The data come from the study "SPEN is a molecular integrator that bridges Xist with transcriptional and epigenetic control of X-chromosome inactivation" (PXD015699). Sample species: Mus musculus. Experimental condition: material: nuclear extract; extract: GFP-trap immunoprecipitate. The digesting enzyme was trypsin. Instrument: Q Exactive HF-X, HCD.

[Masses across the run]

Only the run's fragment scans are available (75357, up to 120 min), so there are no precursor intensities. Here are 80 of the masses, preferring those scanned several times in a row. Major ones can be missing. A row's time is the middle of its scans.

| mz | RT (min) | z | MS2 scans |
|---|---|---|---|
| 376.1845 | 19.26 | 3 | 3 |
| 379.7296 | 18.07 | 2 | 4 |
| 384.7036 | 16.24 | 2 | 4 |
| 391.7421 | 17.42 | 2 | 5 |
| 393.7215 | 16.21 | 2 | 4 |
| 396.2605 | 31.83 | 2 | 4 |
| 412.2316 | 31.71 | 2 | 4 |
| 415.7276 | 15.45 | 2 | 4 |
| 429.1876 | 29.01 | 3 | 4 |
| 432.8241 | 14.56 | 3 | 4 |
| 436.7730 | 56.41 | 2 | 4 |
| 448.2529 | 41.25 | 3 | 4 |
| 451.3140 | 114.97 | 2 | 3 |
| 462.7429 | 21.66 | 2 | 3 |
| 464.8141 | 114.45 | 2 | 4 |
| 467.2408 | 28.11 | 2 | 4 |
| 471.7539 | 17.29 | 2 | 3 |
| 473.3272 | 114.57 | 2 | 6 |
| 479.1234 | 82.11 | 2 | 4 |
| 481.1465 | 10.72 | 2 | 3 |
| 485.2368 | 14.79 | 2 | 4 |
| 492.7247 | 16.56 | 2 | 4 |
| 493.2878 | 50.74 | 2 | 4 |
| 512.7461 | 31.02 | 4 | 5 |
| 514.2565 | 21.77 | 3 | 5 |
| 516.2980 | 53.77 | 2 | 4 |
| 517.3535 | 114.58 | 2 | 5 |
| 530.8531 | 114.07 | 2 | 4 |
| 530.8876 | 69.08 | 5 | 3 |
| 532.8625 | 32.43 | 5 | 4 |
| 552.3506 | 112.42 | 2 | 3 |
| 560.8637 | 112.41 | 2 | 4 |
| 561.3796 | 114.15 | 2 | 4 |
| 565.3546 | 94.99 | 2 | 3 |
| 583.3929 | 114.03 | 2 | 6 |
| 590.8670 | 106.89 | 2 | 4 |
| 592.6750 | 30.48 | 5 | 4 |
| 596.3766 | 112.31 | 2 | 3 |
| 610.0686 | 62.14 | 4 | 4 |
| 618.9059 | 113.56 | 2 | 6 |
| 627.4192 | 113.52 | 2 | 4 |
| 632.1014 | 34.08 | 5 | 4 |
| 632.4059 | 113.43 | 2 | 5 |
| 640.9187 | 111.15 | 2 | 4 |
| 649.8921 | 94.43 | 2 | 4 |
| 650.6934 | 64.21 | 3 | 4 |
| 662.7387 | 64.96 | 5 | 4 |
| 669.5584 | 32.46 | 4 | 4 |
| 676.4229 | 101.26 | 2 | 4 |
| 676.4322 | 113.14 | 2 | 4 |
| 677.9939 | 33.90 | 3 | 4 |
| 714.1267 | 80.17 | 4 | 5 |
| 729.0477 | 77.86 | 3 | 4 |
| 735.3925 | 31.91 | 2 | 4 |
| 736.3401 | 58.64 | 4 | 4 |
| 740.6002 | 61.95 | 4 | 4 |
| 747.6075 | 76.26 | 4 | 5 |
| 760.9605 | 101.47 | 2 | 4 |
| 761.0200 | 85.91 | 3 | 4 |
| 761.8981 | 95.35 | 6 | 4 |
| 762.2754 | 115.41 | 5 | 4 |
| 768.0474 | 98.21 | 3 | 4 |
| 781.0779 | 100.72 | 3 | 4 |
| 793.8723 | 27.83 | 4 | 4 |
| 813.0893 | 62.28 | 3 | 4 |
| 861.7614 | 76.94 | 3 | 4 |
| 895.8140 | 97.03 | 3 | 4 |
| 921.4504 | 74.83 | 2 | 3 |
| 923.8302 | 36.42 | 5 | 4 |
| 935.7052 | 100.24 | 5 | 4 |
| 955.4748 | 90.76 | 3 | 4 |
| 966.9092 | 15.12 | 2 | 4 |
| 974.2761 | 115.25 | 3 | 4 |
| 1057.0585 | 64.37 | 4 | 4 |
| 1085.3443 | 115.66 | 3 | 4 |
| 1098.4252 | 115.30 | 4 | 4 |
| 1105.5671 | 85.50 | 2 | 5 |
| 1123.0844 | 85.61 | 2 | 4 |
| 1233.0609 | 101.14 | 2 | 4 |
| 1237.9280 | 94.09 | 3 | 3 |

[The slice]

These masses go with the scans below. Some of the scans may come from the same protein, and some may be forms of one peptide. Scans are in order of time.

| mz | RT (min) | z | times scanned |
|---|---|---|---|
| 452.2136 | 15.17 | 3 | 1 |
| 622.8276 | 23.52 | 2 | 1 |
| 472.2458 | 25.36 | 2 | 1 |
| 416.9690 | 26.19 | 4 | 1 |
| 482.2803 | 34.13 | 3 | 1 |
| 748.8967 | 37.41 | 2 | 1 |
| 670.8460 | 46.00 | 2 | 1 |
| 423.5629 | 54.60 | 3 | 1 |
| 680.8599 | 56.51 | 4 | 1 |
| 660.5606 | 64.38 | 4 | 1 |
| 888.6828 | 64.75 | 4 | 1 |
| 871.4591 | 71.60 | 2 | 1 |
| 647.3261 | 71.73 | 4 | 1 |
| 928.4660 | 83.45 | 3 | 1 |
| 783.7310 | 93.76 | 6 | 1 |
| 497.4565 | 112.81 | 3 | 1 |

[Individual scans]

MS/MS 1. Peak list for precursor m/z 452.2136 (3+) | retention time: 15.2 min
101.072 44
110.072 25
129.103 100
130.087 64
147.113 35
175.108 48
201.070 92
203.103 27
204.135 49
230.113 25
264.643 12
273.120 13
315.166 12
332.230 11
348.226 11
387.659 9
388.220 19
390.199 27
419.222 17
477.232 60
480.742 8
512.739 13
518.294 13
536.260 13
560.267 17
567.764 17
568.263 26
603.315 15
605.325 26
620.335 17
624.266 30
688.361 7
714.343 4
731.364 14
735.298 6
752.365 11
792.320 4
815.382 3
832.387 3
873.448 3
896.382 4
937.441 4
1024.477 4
Interpretation: KTTQSGQM[+15.9949]SGEGK - very strong
From: Cleavage and polyadenylation specificity factor subunit 6 (Cpsf6, Q6NVF9)
What each peak is:
101.072 44 imm. Q
110.072 25 ?
129.103 100 y1-H2O
130.087 64 y1-NH3
147.113 35 y1
175.108 48 ?
201.070 92 ?
203.103 27 ?
204.135 49 y2
230.113 25 y5-H2O 2+
264.643 12 b5-H2O 2+
273.120 13 QSG internal
315.166 12 y3-H2O
332.230 11 ?
348.226 11 ?
387.659 9 ?
388.220 19 ?
390.199 27 y4
419.222 17 ?
477.232 60 y5
480.742 8 ?
512.739 13 ?
518.294 13 ?
536.260 13 ?
560.267 17 y6-CH4SO
567.764 17 ?
568.263 26 ?
603.315 15 b6
605.325 26 ?
620.335 17 ?
624.266 30 y6
688.361 7 ?
714.343 4 b7-NH3
731.364 14 b7
735.298 6 y7-NH3
752.365 11 ?
792.320 4 y8-NH3
815.382 3 ?
832.387 3 ?
873.448 3 ?
896.382 4 y9
937.441 4 ?
1024.477 4 ?

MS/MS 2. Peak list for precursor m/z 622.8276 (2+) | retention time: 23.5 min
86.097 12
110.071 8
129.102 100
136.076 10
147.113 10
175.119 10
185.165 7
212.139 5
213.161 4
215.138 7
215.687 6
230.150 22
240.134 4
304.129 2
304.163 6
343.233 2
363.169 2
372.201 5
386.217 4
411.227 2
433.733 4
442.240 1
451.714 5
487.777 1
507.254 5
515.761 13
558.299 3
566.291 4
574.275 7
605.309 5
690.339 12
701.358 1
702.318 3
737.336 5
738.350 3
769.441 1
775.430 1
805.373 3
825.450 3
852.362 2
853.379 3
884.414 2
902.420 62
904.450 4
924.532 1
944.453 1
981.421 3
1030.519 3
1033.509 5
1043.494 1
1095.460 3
Interpretation: ITKPDGTVEER - very strong
From: HCLS1-associated protein X-1 (Hax1, O35387)
What each peak is:
86.097 12 imm. L/I
110.071 8 ?
129.102 100 ?
136.076 10 ?
147.113 10 ?
175.119 10 y1
185.165 7 ?
212.139 5 ?
213.161 4 ?
215.138 7 b2
215.687 6 ?
230.150 22 ?
240.134 4 ?
304.129 2 ?
304.163 6 y2
343.233 2 b3
363.169 2 ?
372.201 5 ?
386.217 4 ?
411.227 2 ?
433.733 4 ?
442.240 1 ?
451.714 5 y8 2+
487.777 1 ?
507.254 5 y9-NH3 2+
515.761 13 y9 2+
558.299 3 ?
566.291 4 y10 2+
574.275 7 ?
605.309 5 ?
690.339 12 y6
701.358 1 ?
702.318 3 ?
737.336 5 ?
738.350 3 ?
769.441 1 ?
775.430 1 ?
805.373 3 y7
825.450 3 ?
852.362 2 ?
853.379 3 ?
884.414 2 y8-H2O
902.420 62 y8
904.450 4 ?
924.532 1 ?
944.453 1 ?
981.421 3 ?
1030.519 3 y9
1033.509 5 ?
1043.494 1 ?
1095.460 3 ?

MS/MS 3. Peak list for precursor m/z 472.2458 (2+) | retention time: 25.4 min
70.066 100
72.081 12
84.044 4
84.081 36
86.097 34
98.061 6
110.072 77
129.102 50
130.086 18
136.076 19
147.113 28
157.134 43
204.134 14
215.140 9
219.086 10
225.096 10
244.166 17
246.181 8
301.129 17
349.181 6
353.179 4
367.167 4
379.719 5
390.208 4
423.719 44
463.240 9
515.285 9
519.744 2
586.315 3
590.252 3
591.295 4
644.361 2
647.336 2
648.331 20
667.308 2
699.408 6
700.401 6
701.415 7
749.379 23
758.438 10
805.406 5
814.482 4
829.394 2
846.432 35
Interpretation: PPTGLESSR - very strong
From: Transcription initiation factor TFIID subunit 2 (Taf2, B9EJX5)
What each peak is:
70.066 100 imm. P
72.081 12 ?
84.044 4 imm. E-H2O
84.081 36 ?
86.097 34 imm. L/I
98.061 6 ?
110.072 77 ?
129.102 50 ?
130.086 18 ?
136.076 19 ?
147.113 28 ?
157.134 43 ?
204.134 14 ?
215.140 9 ?
219.086 10 ?
225.096 10 ?
244.166 17 ?
246.181 8 ?
301.129 17 ?
349.181 6 y3
353.179 4 b4
367.167 4 ?
379.719 5 ?
390.208 4 ?
423.719 44 y8 2+
463.240 9 precursor-H2O 2+
515.285 9 ?
519.744 2 ?
586.315 3 ?
590.252 3 ?
591.295 4 ?
644.361 2 ?
647.336 2 ?
648.331 20 y6
667.308 2 ?
699.408 6 ?
700.401 6 ?
701.415 7 ?
749.379 23 y7
758.438 10 ?
805.406 5 ?
814.482 4 ?
829.394 2 ?
846.432 35 y8

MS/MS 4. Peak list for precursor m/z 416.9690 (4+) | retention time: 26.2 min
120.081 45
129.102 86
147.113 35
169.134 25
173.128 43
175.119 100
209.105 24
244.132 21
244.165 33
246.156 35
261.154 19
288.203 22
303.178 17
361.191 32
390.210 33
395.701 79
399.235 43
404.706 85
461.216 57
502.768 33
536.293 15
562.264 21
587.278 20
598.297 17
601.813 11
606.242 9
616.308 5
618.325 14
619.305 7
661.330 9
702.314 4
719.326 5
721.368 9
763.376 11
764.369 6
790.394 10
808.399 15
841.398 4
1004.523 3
Interpretation: RELHGQSPVVTPCNK - very strong
From: Cleavage and polyadenylation specificity factor subunit 6 (Cpsf6, Q6NVF9)
What each peak is:
120.081 45 ?
129.102 86 y1-H2O
147.113 35 y1
169.134 25 ?
173.128 43 ?
175.119 100 ?
209.105 24 ?
244.132 21 y2-NH3
244.165 33 ?
246.156 35 ?
261.154 19 y2
288.203 22 ?
303.178 17 ?
361.191 32 b6 2+
390.210 33 ?
395.701 79 b7-H2O 2+
399.235 43 b3
404.706 85 b7 2+
461.216 57 y4
502.768 33 b9 2+
536.293 15 b4
562.264 21 y5
587.278 20 ?
598.297 17 ?
601.813 11 ?
606.242 9 ?
616.308 5 ?
618.325 14 ?
619.305 7 ?
661.330 9 y6
702.314 4 ?
719.326 5 ?
721.368 9 b6
763.376 11 ?
764.369 6 ?
790.394 10 b7-H2O
808.399 15 b7
841.398 4 ?
1004.523 3 b9

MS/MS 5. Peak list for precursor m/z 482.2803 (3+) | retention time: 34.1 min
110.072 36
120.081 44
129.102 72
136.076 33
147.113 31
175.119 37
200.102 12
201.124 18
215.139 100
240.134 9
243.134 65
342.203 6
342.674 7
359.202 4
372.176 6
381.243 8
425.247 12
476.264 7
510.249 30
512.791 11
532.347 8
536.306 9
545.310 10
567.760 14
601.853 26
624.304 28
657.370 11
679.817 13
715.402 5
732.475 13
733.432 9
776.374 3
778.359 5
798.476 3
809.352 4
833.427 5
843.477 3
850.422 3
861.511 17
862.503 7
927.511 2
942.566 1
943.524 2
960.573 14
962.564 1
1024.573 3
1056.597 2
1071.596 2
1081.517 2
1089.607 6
Interpretation: LELEVETVEKKK - very strong
From: Protein HIRA (Hira, Q61666)
What each peak is:
110.072 36 ?
120.081 44 ?
129.102 72 y1-H2O
136.076 33 ?
147.113 31 y1
175.119 37 ?
200.102 12 ?
201.124 18 TV internal
215.139 100 a2
240.134 9 ?
243.134 65 b2
342.203 6 LEV internal
342.674 7 ?
359.202 4 ?
372.176 6 ELE internal
381.243 8 ?
425.247 12 ?
476.264 7 ?
510.249 30 ?
512.791 11 ?
532.347 8 y4
536.306 9 y9-H2O 2+
545.310 10 y9 2+
567.760 14 ?
601.853 26 y10 2+
624.304 28 ?
657.370 11 y11-H2O 2+
679.817 13 ?
715.402 5 ?
732.475 13 ?
733.432 9 ?
776.374 3 ?
778.359 5 ?
798.476 3 ?
809.352 4 ?
833.427 5 ?
843.477 3 ?
850.422 3 ?
861.511 17 y7
862.503 7 ?
927.511 2 ?
942.566 1 y8-H2O
943.524 2 ?
960.573 14 y8
962.564 1 ?
1024.573 3 ?
1056.597 2 ?
1071.596 2 y9-H2O
1081.517 2 ?
1089.607 6 y9

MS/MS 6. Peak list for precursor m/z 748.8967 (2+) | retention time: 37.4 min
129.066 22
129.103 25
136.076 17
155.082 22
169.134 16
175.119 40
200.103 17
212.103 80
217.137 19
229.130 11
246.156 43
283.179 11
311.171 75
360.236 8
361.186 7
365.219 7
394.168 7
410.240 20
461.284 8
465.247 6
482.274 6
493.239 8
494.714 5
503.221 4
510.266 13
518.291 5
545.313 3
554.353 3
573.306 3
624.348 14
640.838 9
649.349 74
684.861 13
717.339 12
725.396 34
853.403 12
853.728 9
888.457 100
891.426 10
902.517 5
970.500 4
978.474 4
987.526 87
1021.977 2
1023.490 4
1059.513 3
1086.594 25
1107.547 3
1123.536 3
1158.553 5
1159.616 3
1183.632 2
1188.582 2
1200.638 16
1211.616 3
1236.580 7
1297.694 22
Interpretation: GAAPNVVYTYTGKR - very strong
From: Cleavage and polyadenylation specificity factor subunit 6 (Cpsf6, Q6NVF9)
What each peak is:
129.066 22 b2
129.103 25 ?
136.076 17 imm. Y
155.082 22 ?
169.134 16 ?
175.119 40 y1
200.103 17 b3
212.103 80 PN internal
217.137 19 ?
229.130 11 ?
246.156 43 ?
283.179 11 ?
311.171 75 PNV internal
360.236 8 y3
361.186 7 ?
365.219 7 ?
394.168 7 b5-NH3
410.240 20 PNVV internal
461.284 8 y4
465.247 6 ?
482.274 6 a6
493.239 8 b6-NH3
494.714 5 ?
503.221 4 ?
510.266 13 b6
518.291 5 ?
545.313 3 ?
554.353 3 ?
573.306 3 PNVVY internal
624.348 14 y5
640.838 9 y11-NH3 2+
649.349 74 y11 2+
684.861 13 y12 2+
717.339 12 ?
725.396 34 y6
853.403 12 ?
853.728 9 ?
888.457 100 y7
891.426 10 ?
902.517 5 ?
970.500 4 y8-NH3
978.474 4 ?
987.526 87 y8
1021.977 2 ?
1023.490 4 ?
1059.513 3 ?
1086.594 25 y9
1107.547 3 ?
1123.536 3 ?
1158.553 5 ?
1159.616 3 ?
1183.632 2 ?
1188.582 2 ?
1200.638 16 y10
1211.616 3 ?
1236.580 7 ?
1297.694 22 y11

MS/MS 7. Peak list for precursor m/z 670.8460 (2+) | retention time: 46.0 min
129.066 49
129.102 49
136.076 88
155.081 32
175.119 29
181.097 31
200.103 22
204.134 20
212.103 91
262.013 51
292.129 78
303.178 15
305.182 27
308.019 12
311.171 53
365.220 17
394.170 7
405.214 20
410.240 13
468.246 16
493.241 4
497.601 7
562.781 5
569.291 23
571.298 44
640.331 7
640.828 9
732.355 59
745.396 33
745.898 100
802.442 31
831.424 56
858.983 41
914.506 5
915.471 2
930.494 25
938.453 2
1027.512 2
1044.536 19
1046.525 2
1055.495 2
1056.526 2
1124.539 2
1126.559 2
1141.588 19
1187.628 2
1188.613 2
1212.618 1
Compared with scan 6, this peptide measures about 156.10 Da lighter. Shared peaks include scan 6's b2 and b3. Shifted by that mass: that scan's y3 to 204.13 (y2 here), y4 to 305.18 (y3 here), y5 to 468.25 (y4 here), y6 to 569.29 (y5 here), y7 to 732.36 (y6 here).
Interpretation: GAAPNVVYTYTGK - very strong
From: Cleavage and polyadenylation specificity factor subunit 6 (Cpsf6, Q6NVF9)
What each peak is:
129.066 49 b2
129.102 49 y1-H2O
136.076 88 imm. Y
155.081 32 ?
175.119 29 ?
181.097 31 ?
200.103 22 b3
204.134 20 y2
212.103 91 ?
262.013 51 ?
292.129 78 ?
303.178 15 ?
305.182 27 y3
308.019 12 ?
311.171 53 PNV internal
365.220 17 ?
394.170 7 b5-NH3
405.214 20 ?
410.240 13 PNVV internal
468.246 16 y4
493.241 4 b6-NH3
497.601 7 ?
562.781 5 y10-NH3 2+
569.291 23 y5
571.298 44 y10 2+
640.331 7 ?
640.828 9 ?
732.355 59 y6
745.396 33 ?
745.898 100 ?
802.442 31 ?
831.424 56 y7
858.983 41 ?
914.506 5 ?
915.471 2 ?
930.494 25 y8
938.453 2 ?
1027.512 2 y9-NH3
1044.536 19 y9
1046.525 2 ?
1055.495 2 ?
1056.526 2 ?
1124.539 2 ?
1126.559 2 ?
1141.588 19 y10
1187.628 2 ?
1188.613 2 ?
1212.618 1 y11

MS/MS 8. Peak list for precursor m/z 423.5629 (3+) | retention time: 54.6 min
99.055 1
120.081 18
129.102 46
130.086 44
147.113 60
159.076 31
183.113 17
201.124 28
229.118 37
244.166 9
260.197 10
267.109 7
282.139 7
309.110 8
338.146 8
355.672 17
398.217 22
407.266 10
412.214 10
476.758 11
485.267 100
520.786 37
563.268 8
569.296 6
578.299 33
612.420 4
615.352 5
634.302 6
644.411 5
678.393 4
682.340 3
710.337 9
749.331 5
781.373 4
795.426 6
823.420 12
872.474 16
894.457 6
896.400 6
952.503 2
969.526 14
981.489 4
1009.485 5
Interpretation: RYQDFLWLK - strong
From: Sorting nexin-7 (Snx7, Q9CY18)
What each peak is:
99.055 1 ?
120.081 18 imm. F
129.102 46 y1-H2O
130.086 44 y1-NH3
147.113 60 y1
159.076 31 ?
183.113 17 ?
201.124 28 ?
229.118 37 ?
244.166 9 ?
260.197 10 y2
267.109 7 ?
282.139 7 b4 2+
309.110 8 ?
338.146 8 ?
355.672 17 b5 2+
398.217 22 ?
407.266 10 ?
412.214 10 b6 2+
476.758 11 ?
485.267 100 ?
520.786 37 ?
563.268 8 b4
569.296 6 ?
578.299 33 ?
612.420 4 ?
615.352 5 ?
634.302 6 ?
644.411 5 ?
678.393 4 ?
682.340 3 a5
710.337 9 b5
749.331 5 ?
781.373 4 ?
795.426 6 a6
823.420 12 b6
872.474 16 ?
894.457 6 ?
896.400 6 ?
952.503 2 ?
969.526 14 ?
981.489 4 ?
1009.485 5 b7

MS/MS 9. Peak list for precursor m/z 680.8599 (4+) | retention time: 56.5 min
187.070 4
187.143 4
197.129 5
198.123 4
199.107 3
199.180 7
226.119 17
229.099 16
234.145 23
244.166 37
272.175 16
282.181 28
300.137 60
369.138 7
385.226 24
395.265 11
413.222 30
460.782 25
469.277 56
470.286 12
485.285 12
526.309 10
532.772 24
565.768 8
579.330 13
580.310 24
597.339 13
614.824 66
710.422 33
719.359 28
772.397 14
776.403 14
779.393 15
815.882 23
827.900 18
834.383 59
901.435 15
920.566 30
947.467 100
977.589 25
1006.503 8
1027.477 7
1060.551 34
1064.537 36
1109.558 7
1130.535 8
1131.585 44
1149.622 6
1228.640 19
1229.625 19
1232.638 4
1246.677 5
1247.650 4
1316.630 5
Interpretation: AKEDKDLDSQVSQEGLGPLLQPQPK - strong
From: HCLS1-associated protein X-1 (Hax1, O35387)
What each peak is:
187.070 4 ?
187.143 4 ?
197.129 5 ?
198.123 4 ?
199.107 3 ?
199.180 7 ?
226.119 17 ?
229.099 16 ?
234.145 23 ?
244.166 37 y2
272.175 16 ?
282.181 28 ?
300.137 60 ?
369.138 7 ?
385.226 24 ?
395.265 11 ?
413.222 30 ?
460.782 25 y8 2+
469.277 56 y4
470.286 12 ?
485.285 12 ?
526.309 10 ?
532.772 24 ?
565.768 8 b10 2+
579.330 13 ?
580.310 24 y5-NH3
597.339 13 y5
614.824 66 ?
710.422 33 y6
719.359 28 ?
772.397 14 ?
776.403 14 ?
779.393 15 ?
815.882 23 b15 2+
827.900 18 ?
834.383 59 ?
901.435 15 ?
920.566 30 y8
947.467 100 ?
977.589 25 y9
1006.503 8 ?
1027.477 7 ?
1060.551 34 ?
1064.537 36 ?
1109.558 7 ?
1130.535 8 b10
1131.585 44 ?
1149.622 6 ?
1228.640 19 ?
1229.625 19 b11
1232.638 4 ?
1246.677 5 ?
1247.650 4 ?
1316.630 5 b12
Likely also present: MPAILDGEEAVSK, 2+, precursor 680.34. Ions: 229.10 (b2), 234.15 (y2), 300.14 (b3), 413.22 (b4), 526.31 (b5), 719.36 (y7), 834.38 (y8), 947.47 (y9), 1027.48 (b10), 1060.55 (y10), 1131.59 (y11), 1228.64 (y12)

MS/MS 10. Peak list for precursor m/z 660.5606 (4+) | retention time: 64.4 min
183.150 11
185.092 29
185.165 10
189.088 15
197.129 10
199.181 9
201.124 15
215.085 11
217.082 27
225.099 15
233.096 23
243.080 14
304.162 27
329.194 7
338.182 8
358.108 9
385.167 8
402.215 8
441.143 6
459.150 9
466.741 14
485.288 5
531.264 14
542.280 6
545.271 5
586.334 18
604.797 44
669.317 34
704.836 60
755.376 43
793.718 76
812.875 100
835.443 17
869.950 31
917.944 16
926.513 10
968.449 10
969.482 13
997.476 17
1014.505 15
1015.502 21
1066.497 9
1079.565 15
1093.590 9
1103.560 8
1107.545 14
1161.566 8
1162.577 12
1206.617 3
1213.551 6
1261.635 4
Interpretation: EMDTARTPLSEAEFEEIMNRNR - very strong
From: Cleavage and polyadenylation specificity factor subunit 6 (Cpsf6, Q6NVF9)
What each peak is:
183.150 11 ?
185.092 29 ?
185.165 10 ?
189.088 15 DT-CO internal
197.129 10 ?
199.181 9 ?
201.124 15 LS internal
215.085 11 ?
217.082 27 DT internal
225.099 15 ?
233.096 23 a2
243.080 14 b2-H2O
304.162 27 ?
329.194 7 TAR internal
338.182 8 ?
358.108 9 b3-H2O
385.167 8 ?
402.215 8 y6 2+
441.143 6 ?
459.150 9 b4-H2O
466.741 14 y7 2+
485.288 5 ?
531.264 14 y8 2+
542.280 6 y4-NH3
545.271 5 ?
586.334 18 ?
604.797 44 y9 2+
669.317 34 y10 2+
704.836 60 y11 2+
755.376 43 y19 3+
793.718 76 y20 3+
812.875 100 y13 2+
835.443 17 ?
869.950 31 ?
917.944 16 y15 2+
926.513 10 ?
968.449 10 ?
969.482 13 ?
997.476 17 b9-H2O
1014.505 15 ?
1015.502 21 ?
1066.497 9 ?
1079.565 15 ?
1093.590 9 ?
1103.560 8 ?
1107.545 14 ?
1161.566 8 ?
1162.577 12 ?
1206.617 3 ?
1213.551 6 b11-H2O
1261.635 4 ?

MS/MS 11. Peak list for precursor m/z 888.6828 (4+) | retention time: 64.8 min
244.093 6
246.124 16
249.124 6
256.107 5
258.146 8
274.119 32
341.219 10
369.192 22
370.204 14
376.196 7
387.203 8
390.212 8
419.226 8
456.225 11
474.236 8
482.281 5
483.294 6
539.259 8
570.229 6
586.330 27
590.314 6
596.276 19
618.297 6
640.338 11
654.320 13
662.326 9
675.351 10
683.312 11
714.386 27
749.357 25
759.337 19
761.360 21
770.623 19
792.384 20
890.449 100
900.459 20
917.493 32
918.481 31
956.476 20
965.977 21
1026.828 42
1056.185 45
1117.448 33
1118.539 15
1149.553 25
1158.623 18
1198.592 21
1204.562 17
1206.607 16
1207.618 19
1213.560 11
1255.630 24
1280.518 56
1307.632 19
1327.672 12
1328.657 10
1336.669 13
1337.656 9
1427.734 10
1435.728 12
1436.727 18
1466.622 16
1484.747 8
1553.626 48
Interpretation: LSWSPDGHYLVSAHAMNNSGPTAQIIEREGWK - strong
From: Protein HIRA (Hira, Q61666)
What each peak is:
244.093 6 ?
246.124 16 ?
249.124 6 ?
256.107 5 ?
258.146 8 VSA internal
274.119 32 ?
341.219 10 ?
369.192 22 b3-H2O
370.204 14 ?
376.196 7 ?
387.203 8 b3
390.212 8 y3
419.226 8 ?
456.225 11 b4-H2O
474.236 8 b4
482.281 5 ?
483.294 6 ?
539.259 8 ?
570.229 6 PDGHY internal
586.330 27 ?
590.314 6 ?
596.276 19 ?
618.297 6 ?
640.338 11 ?
654.320 13 ?
662.326 9 ?
675.351 10 y5
683.312 11 PDGHYL internal
714.386 27 y12 2+
749.357 25 ?
759.337 19 ?
761.360 21 ?
770.623 19 ?
792.384 20 ?
890.449 100 ?
900.459 20 y16 2+
917.493 32 y7
918.481 31 ?
956.476 20 ?
965.977 21 y17 2+
1026.828 42 y28 3+
1056.185 45 ?
1117.448 33 ?
1118.539 15 ?
1149.553 25 ?
1158.623 18 y9
1198.592 21 y22 2+
1204.562 17 ?
1206.607 16 ?
1207.618 19 ?
1213.560 11 ?
1255.630 24 b11
1280.518 56 ?
1307.632 19 ?
1327.672 12 y24-H2O 2+
1328.657 10 ?
1336.669 13 y24 2+
1337.656 9 ?
1427.734 10 ?
1435.728 12 ?
1436.727 18 ?
1466.622 16 ?
1484.747 8 ?
1553.626 48 ?

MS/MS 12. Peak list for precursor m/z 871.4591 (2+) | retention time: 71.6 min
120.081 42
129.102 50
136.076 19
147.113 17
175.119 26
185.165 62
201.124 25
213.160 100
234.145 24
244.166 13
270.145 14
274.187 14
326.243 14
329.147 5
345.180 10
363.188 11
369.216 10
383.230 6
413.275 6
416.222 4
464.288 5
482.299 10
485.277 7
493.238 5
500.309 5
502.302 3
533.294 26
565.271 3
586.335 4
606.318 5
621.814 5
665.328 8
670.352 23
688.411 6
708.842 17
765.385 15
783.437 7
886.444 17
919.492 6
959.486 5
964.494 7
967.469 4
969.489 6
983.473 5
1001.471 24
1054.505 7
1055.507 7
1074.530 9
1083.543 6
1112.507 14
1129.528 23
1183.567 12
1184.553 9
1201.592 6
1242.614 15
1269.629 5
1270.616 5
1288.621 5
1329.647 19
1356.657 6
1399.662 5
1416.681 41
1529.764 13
Interpretation: VLISSLQDCLHGIESK - very strong
From: Cleavage and polyadenylation specificity factor subunit 6 (Cpsf6, Q6NVF9)
What each peak is:
120.081 42 ?
129.102 50 y1-H2O
136.076 19 ?
147.113 17 y1
175.119 26 ?
185.165 62 a2
201.124 25 IS internal
213.160 100 b2
234.145 24 y2
244.166 13 ?
270.145 14 ?
274.187 14 ?
326.243 14 b3
329.147 5 ?
345.180 10 y3-H2O
363.188 11 y3
369.216 10 ?
383.230 6 ?
413.275 6 b4
416.222 4 ?
464.288 5 ?
482.299 10 b5-H2O
485.277 7 ?
493.238 5 ?
500.309 5 b5
502.302 3 ?
533.294 26 y5
565.271 3 y10 2+
586.335 4 ?
606.318 5 ?
621.814 5 y11 2+
665.328 8 y12 2+
670.352 23 y6
688.411 6 ?
708.842 17 y13 2+
765.385 15 y14 2+
783.437 7 y7
886.444 17 y8
919.492 6 ?
959.486 5 b9
964.494 7 ?
967.469 4 ?
969.489 6 ?
983.473 5 ?
1001.471 24 y9
1054.505 7 ?
1055.507 7 ?
1074.530 9 ?
1083.543 6 ?
1112.507 14 y10-NH3
1129.528 23 y10
1183.567 12 ?
1184.553 9 ?
1201.592 6 ?
1242.614 15 y11
1269.629 5 ?
1270.616 5 ?
1288.621 5 ?
1329.647 19 y12
1356.657 6 ?
1399.662 5 y13-NH3
1416.681 41 y13
1529.764 13 y14

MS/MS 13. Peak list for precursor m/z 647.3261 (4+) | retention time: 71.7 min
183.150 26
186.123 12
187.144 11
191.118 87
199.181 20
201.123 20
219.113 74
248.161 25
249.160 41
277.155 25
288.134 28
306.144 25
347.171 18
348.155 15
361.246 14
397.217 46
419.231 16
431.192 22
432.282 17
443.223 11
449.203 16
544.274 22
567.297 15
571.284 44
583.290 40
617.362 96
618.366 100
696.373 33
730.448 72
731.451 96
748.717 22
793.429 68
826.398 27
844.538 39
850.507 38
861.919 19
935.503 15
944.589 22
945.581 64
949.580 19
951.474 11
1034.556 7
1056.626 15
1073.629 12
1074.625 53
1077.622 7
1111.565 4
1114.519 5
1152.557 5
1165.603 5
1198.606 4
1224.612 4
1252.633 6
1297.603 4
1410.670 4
Interpretation: GAGKEQPLEMGVHSMVAAPLSMFAK - strong
From: Transcription initiation factor TFIID subunit 2 (Taf2, B9EJX5)
What each peak is:
183.150 26 ?
186.123 12 ?
187.144 11 ?
191.118 87 ?
199.181 20 ?
201.123 20 y2-NH3
219.113 74 ?
248.161 25 ?
249.160 41 ?
277.155 25 ?
288.134 28 ?
306.144 25 ?
347.171 18 ?
348.155 15 ?
361.246 14 ?
397.217 46 y7 2+
419.231 16 ?
431.192 22 LEMG internal
432.282 17 ?
443.223 11 b5
449.203 16 ?
544.274 22 ?
567.297 15 ?
571.284 44 b6
583.290 40 y5
617.362 96 ?
618.366 100 ?
696.373 33 y6
730.448 72 ?
731.451 96 ?
748.717 22 ?
793.429 68 y7
826.398 27 b16 2+
844.538 39 ?
850.507 38 ?
861.919 19 b17 2+
935.503 15 y9
944.589 22 ?
945.581 64 ?
949.580 19 ?
951.474 11 y18-NH3 2+
1034.556 7 y10
1056.626 15 ?
1073.629 12 ?
1074.625 53 ?
1077.622 7 ?
1111.565 4 ?
1114.519 5 ?
1152.557 5 ?
1165.603 5 y11
1198.606 4 ?
1224.612 4 ?
1252.633 6 y12
1297.603 4 ?
1410.670 4 ?
Likely also present: AFETLLGQALTK, 2+, precursor 646.37. Ions: 219.11 (b2), 248.16 (y2), 348.16 (b3), 361.25 (y3), 432.28 (y4), 449.20 (b4), 617.36 (y6), 730.45 (y7)

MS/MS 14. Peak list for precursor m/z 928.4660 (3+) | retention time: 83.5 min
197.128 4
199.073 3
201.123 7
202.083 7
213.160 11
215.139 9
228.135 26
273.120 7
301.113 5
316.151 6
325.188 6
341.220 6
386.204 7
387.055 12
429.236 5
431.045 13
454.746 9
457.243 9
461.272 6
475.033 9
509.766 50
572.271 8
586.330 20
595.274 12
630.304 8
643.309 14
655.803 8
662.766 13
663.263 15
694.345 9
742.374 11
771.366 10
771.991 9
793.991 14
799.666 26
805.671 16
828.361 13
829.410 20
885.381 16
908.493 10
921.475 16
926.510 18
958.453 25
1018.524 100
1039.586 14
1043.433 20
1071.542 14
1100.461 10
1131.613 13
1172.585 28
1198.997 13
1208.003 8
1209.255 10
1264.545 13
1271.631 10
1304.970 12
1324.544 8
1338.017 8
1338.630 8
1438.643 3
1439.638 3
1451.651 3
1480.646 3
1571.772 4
Interpretation: not identified

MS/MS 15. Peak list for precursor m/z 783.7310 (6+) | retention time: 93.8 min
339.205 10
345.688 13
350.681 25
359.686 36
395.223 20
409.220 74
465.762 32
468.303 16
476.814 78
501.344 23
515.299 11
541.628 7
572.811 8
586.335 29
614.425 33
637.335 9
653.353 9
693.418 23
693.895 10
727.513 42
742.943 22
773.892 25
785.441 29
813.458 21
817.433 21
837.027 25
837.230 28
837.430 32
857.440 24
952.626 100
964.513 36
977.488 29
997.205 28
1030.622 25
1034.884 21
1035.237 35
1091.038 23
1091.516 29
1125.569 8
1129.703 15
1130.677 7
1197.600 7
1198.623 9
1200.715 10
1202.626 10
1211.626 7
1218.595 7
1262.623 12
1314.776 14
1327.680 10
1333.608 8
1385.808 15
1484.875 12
Interpretation: no confident match

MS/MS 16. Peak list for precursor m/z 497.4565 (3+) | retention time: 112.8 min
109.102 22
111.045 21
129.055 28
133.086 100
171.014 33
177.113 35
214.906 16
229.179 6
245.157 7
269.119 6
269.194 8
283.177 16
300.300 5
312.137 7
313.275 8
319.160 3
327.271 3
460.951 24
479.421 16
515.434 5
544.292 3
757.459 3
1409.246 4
Interpretation: no reliable match

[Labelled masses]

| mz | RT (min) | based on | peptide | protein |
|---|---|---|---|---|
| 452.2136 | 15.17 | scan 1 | KTTQSGQM[+15.9949]SGEGK | Cpsf6 |
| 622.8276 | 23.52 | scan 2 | ITKPDGTVEER | Hax1 |
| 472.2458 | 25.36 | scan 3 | PPTGLESSR | Taf2 |
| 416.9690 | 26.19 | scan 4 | RELHGQSPVVTPCNK | Cpsf6 |
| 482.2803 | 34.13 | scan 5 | LELEVETVEKKK | Hira |
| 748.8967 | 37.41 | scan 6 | GAAPNVVYTYTGKR | Cpsf6 |
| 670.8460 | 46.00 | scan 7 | GAAPNVVYTYTGK | Cpsf6 |
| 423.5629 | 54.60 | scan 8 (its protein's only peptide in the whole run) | RYQDFLWLK | Snx7 (rests on one peptide) |
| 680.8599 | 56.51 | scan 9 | AKEDKDLDSQVSQEGLGPLLQPQPK | Hax1 |
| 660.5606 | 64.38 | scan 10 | EMDTARTPLSEAEFEEIMNRNR | Cpsf6 |
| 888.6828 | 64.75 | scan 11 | LSWSPDGHYLVSAHAMNNSGPTAQIIEREGWK | Hira |
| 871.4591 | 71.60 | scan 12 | VLISSLQDCLHGIESK | Cpsf6 |
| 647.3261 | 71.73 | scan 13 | GAGKEQPLEMGVHSMVAAPLSMFAK | Taf2 |
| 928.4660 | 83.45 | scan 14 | unlabelled | - |
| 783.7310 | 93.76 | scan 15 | unlabelled | - |
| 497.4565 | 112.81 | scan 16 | unlabelled | - |

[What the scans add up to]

- Scans 1, 4, 6, 7, 10 and 12: 6 peptides of Cleavage and polyadenylation specificity factor subunit 6 (Cpsf6, Q6NVF9). These scans cover residues 67-80, 147-161, 173-185, 401-422 and 468-483 of its 551 residues.
- Scans 2 and 9: 2 peptides of HCLS1-associated protein X-1 (Hax1, O35387). These scans cover residues 182-206 and 217-227 of its 280 residues.
- Scans 3 and 13: 2 peptides of Transcription initiation factor TFIID subunit 2 (Taf2, B9EJX5). These scans cover residues 2-10 and 1111-1135 of its 1198 residues.
- Scans 5 and 11: 2 peptides of Protein HIRA (Hira, Q61666). These scans cover residues 228-259 and 629-640 of its 1015 residues.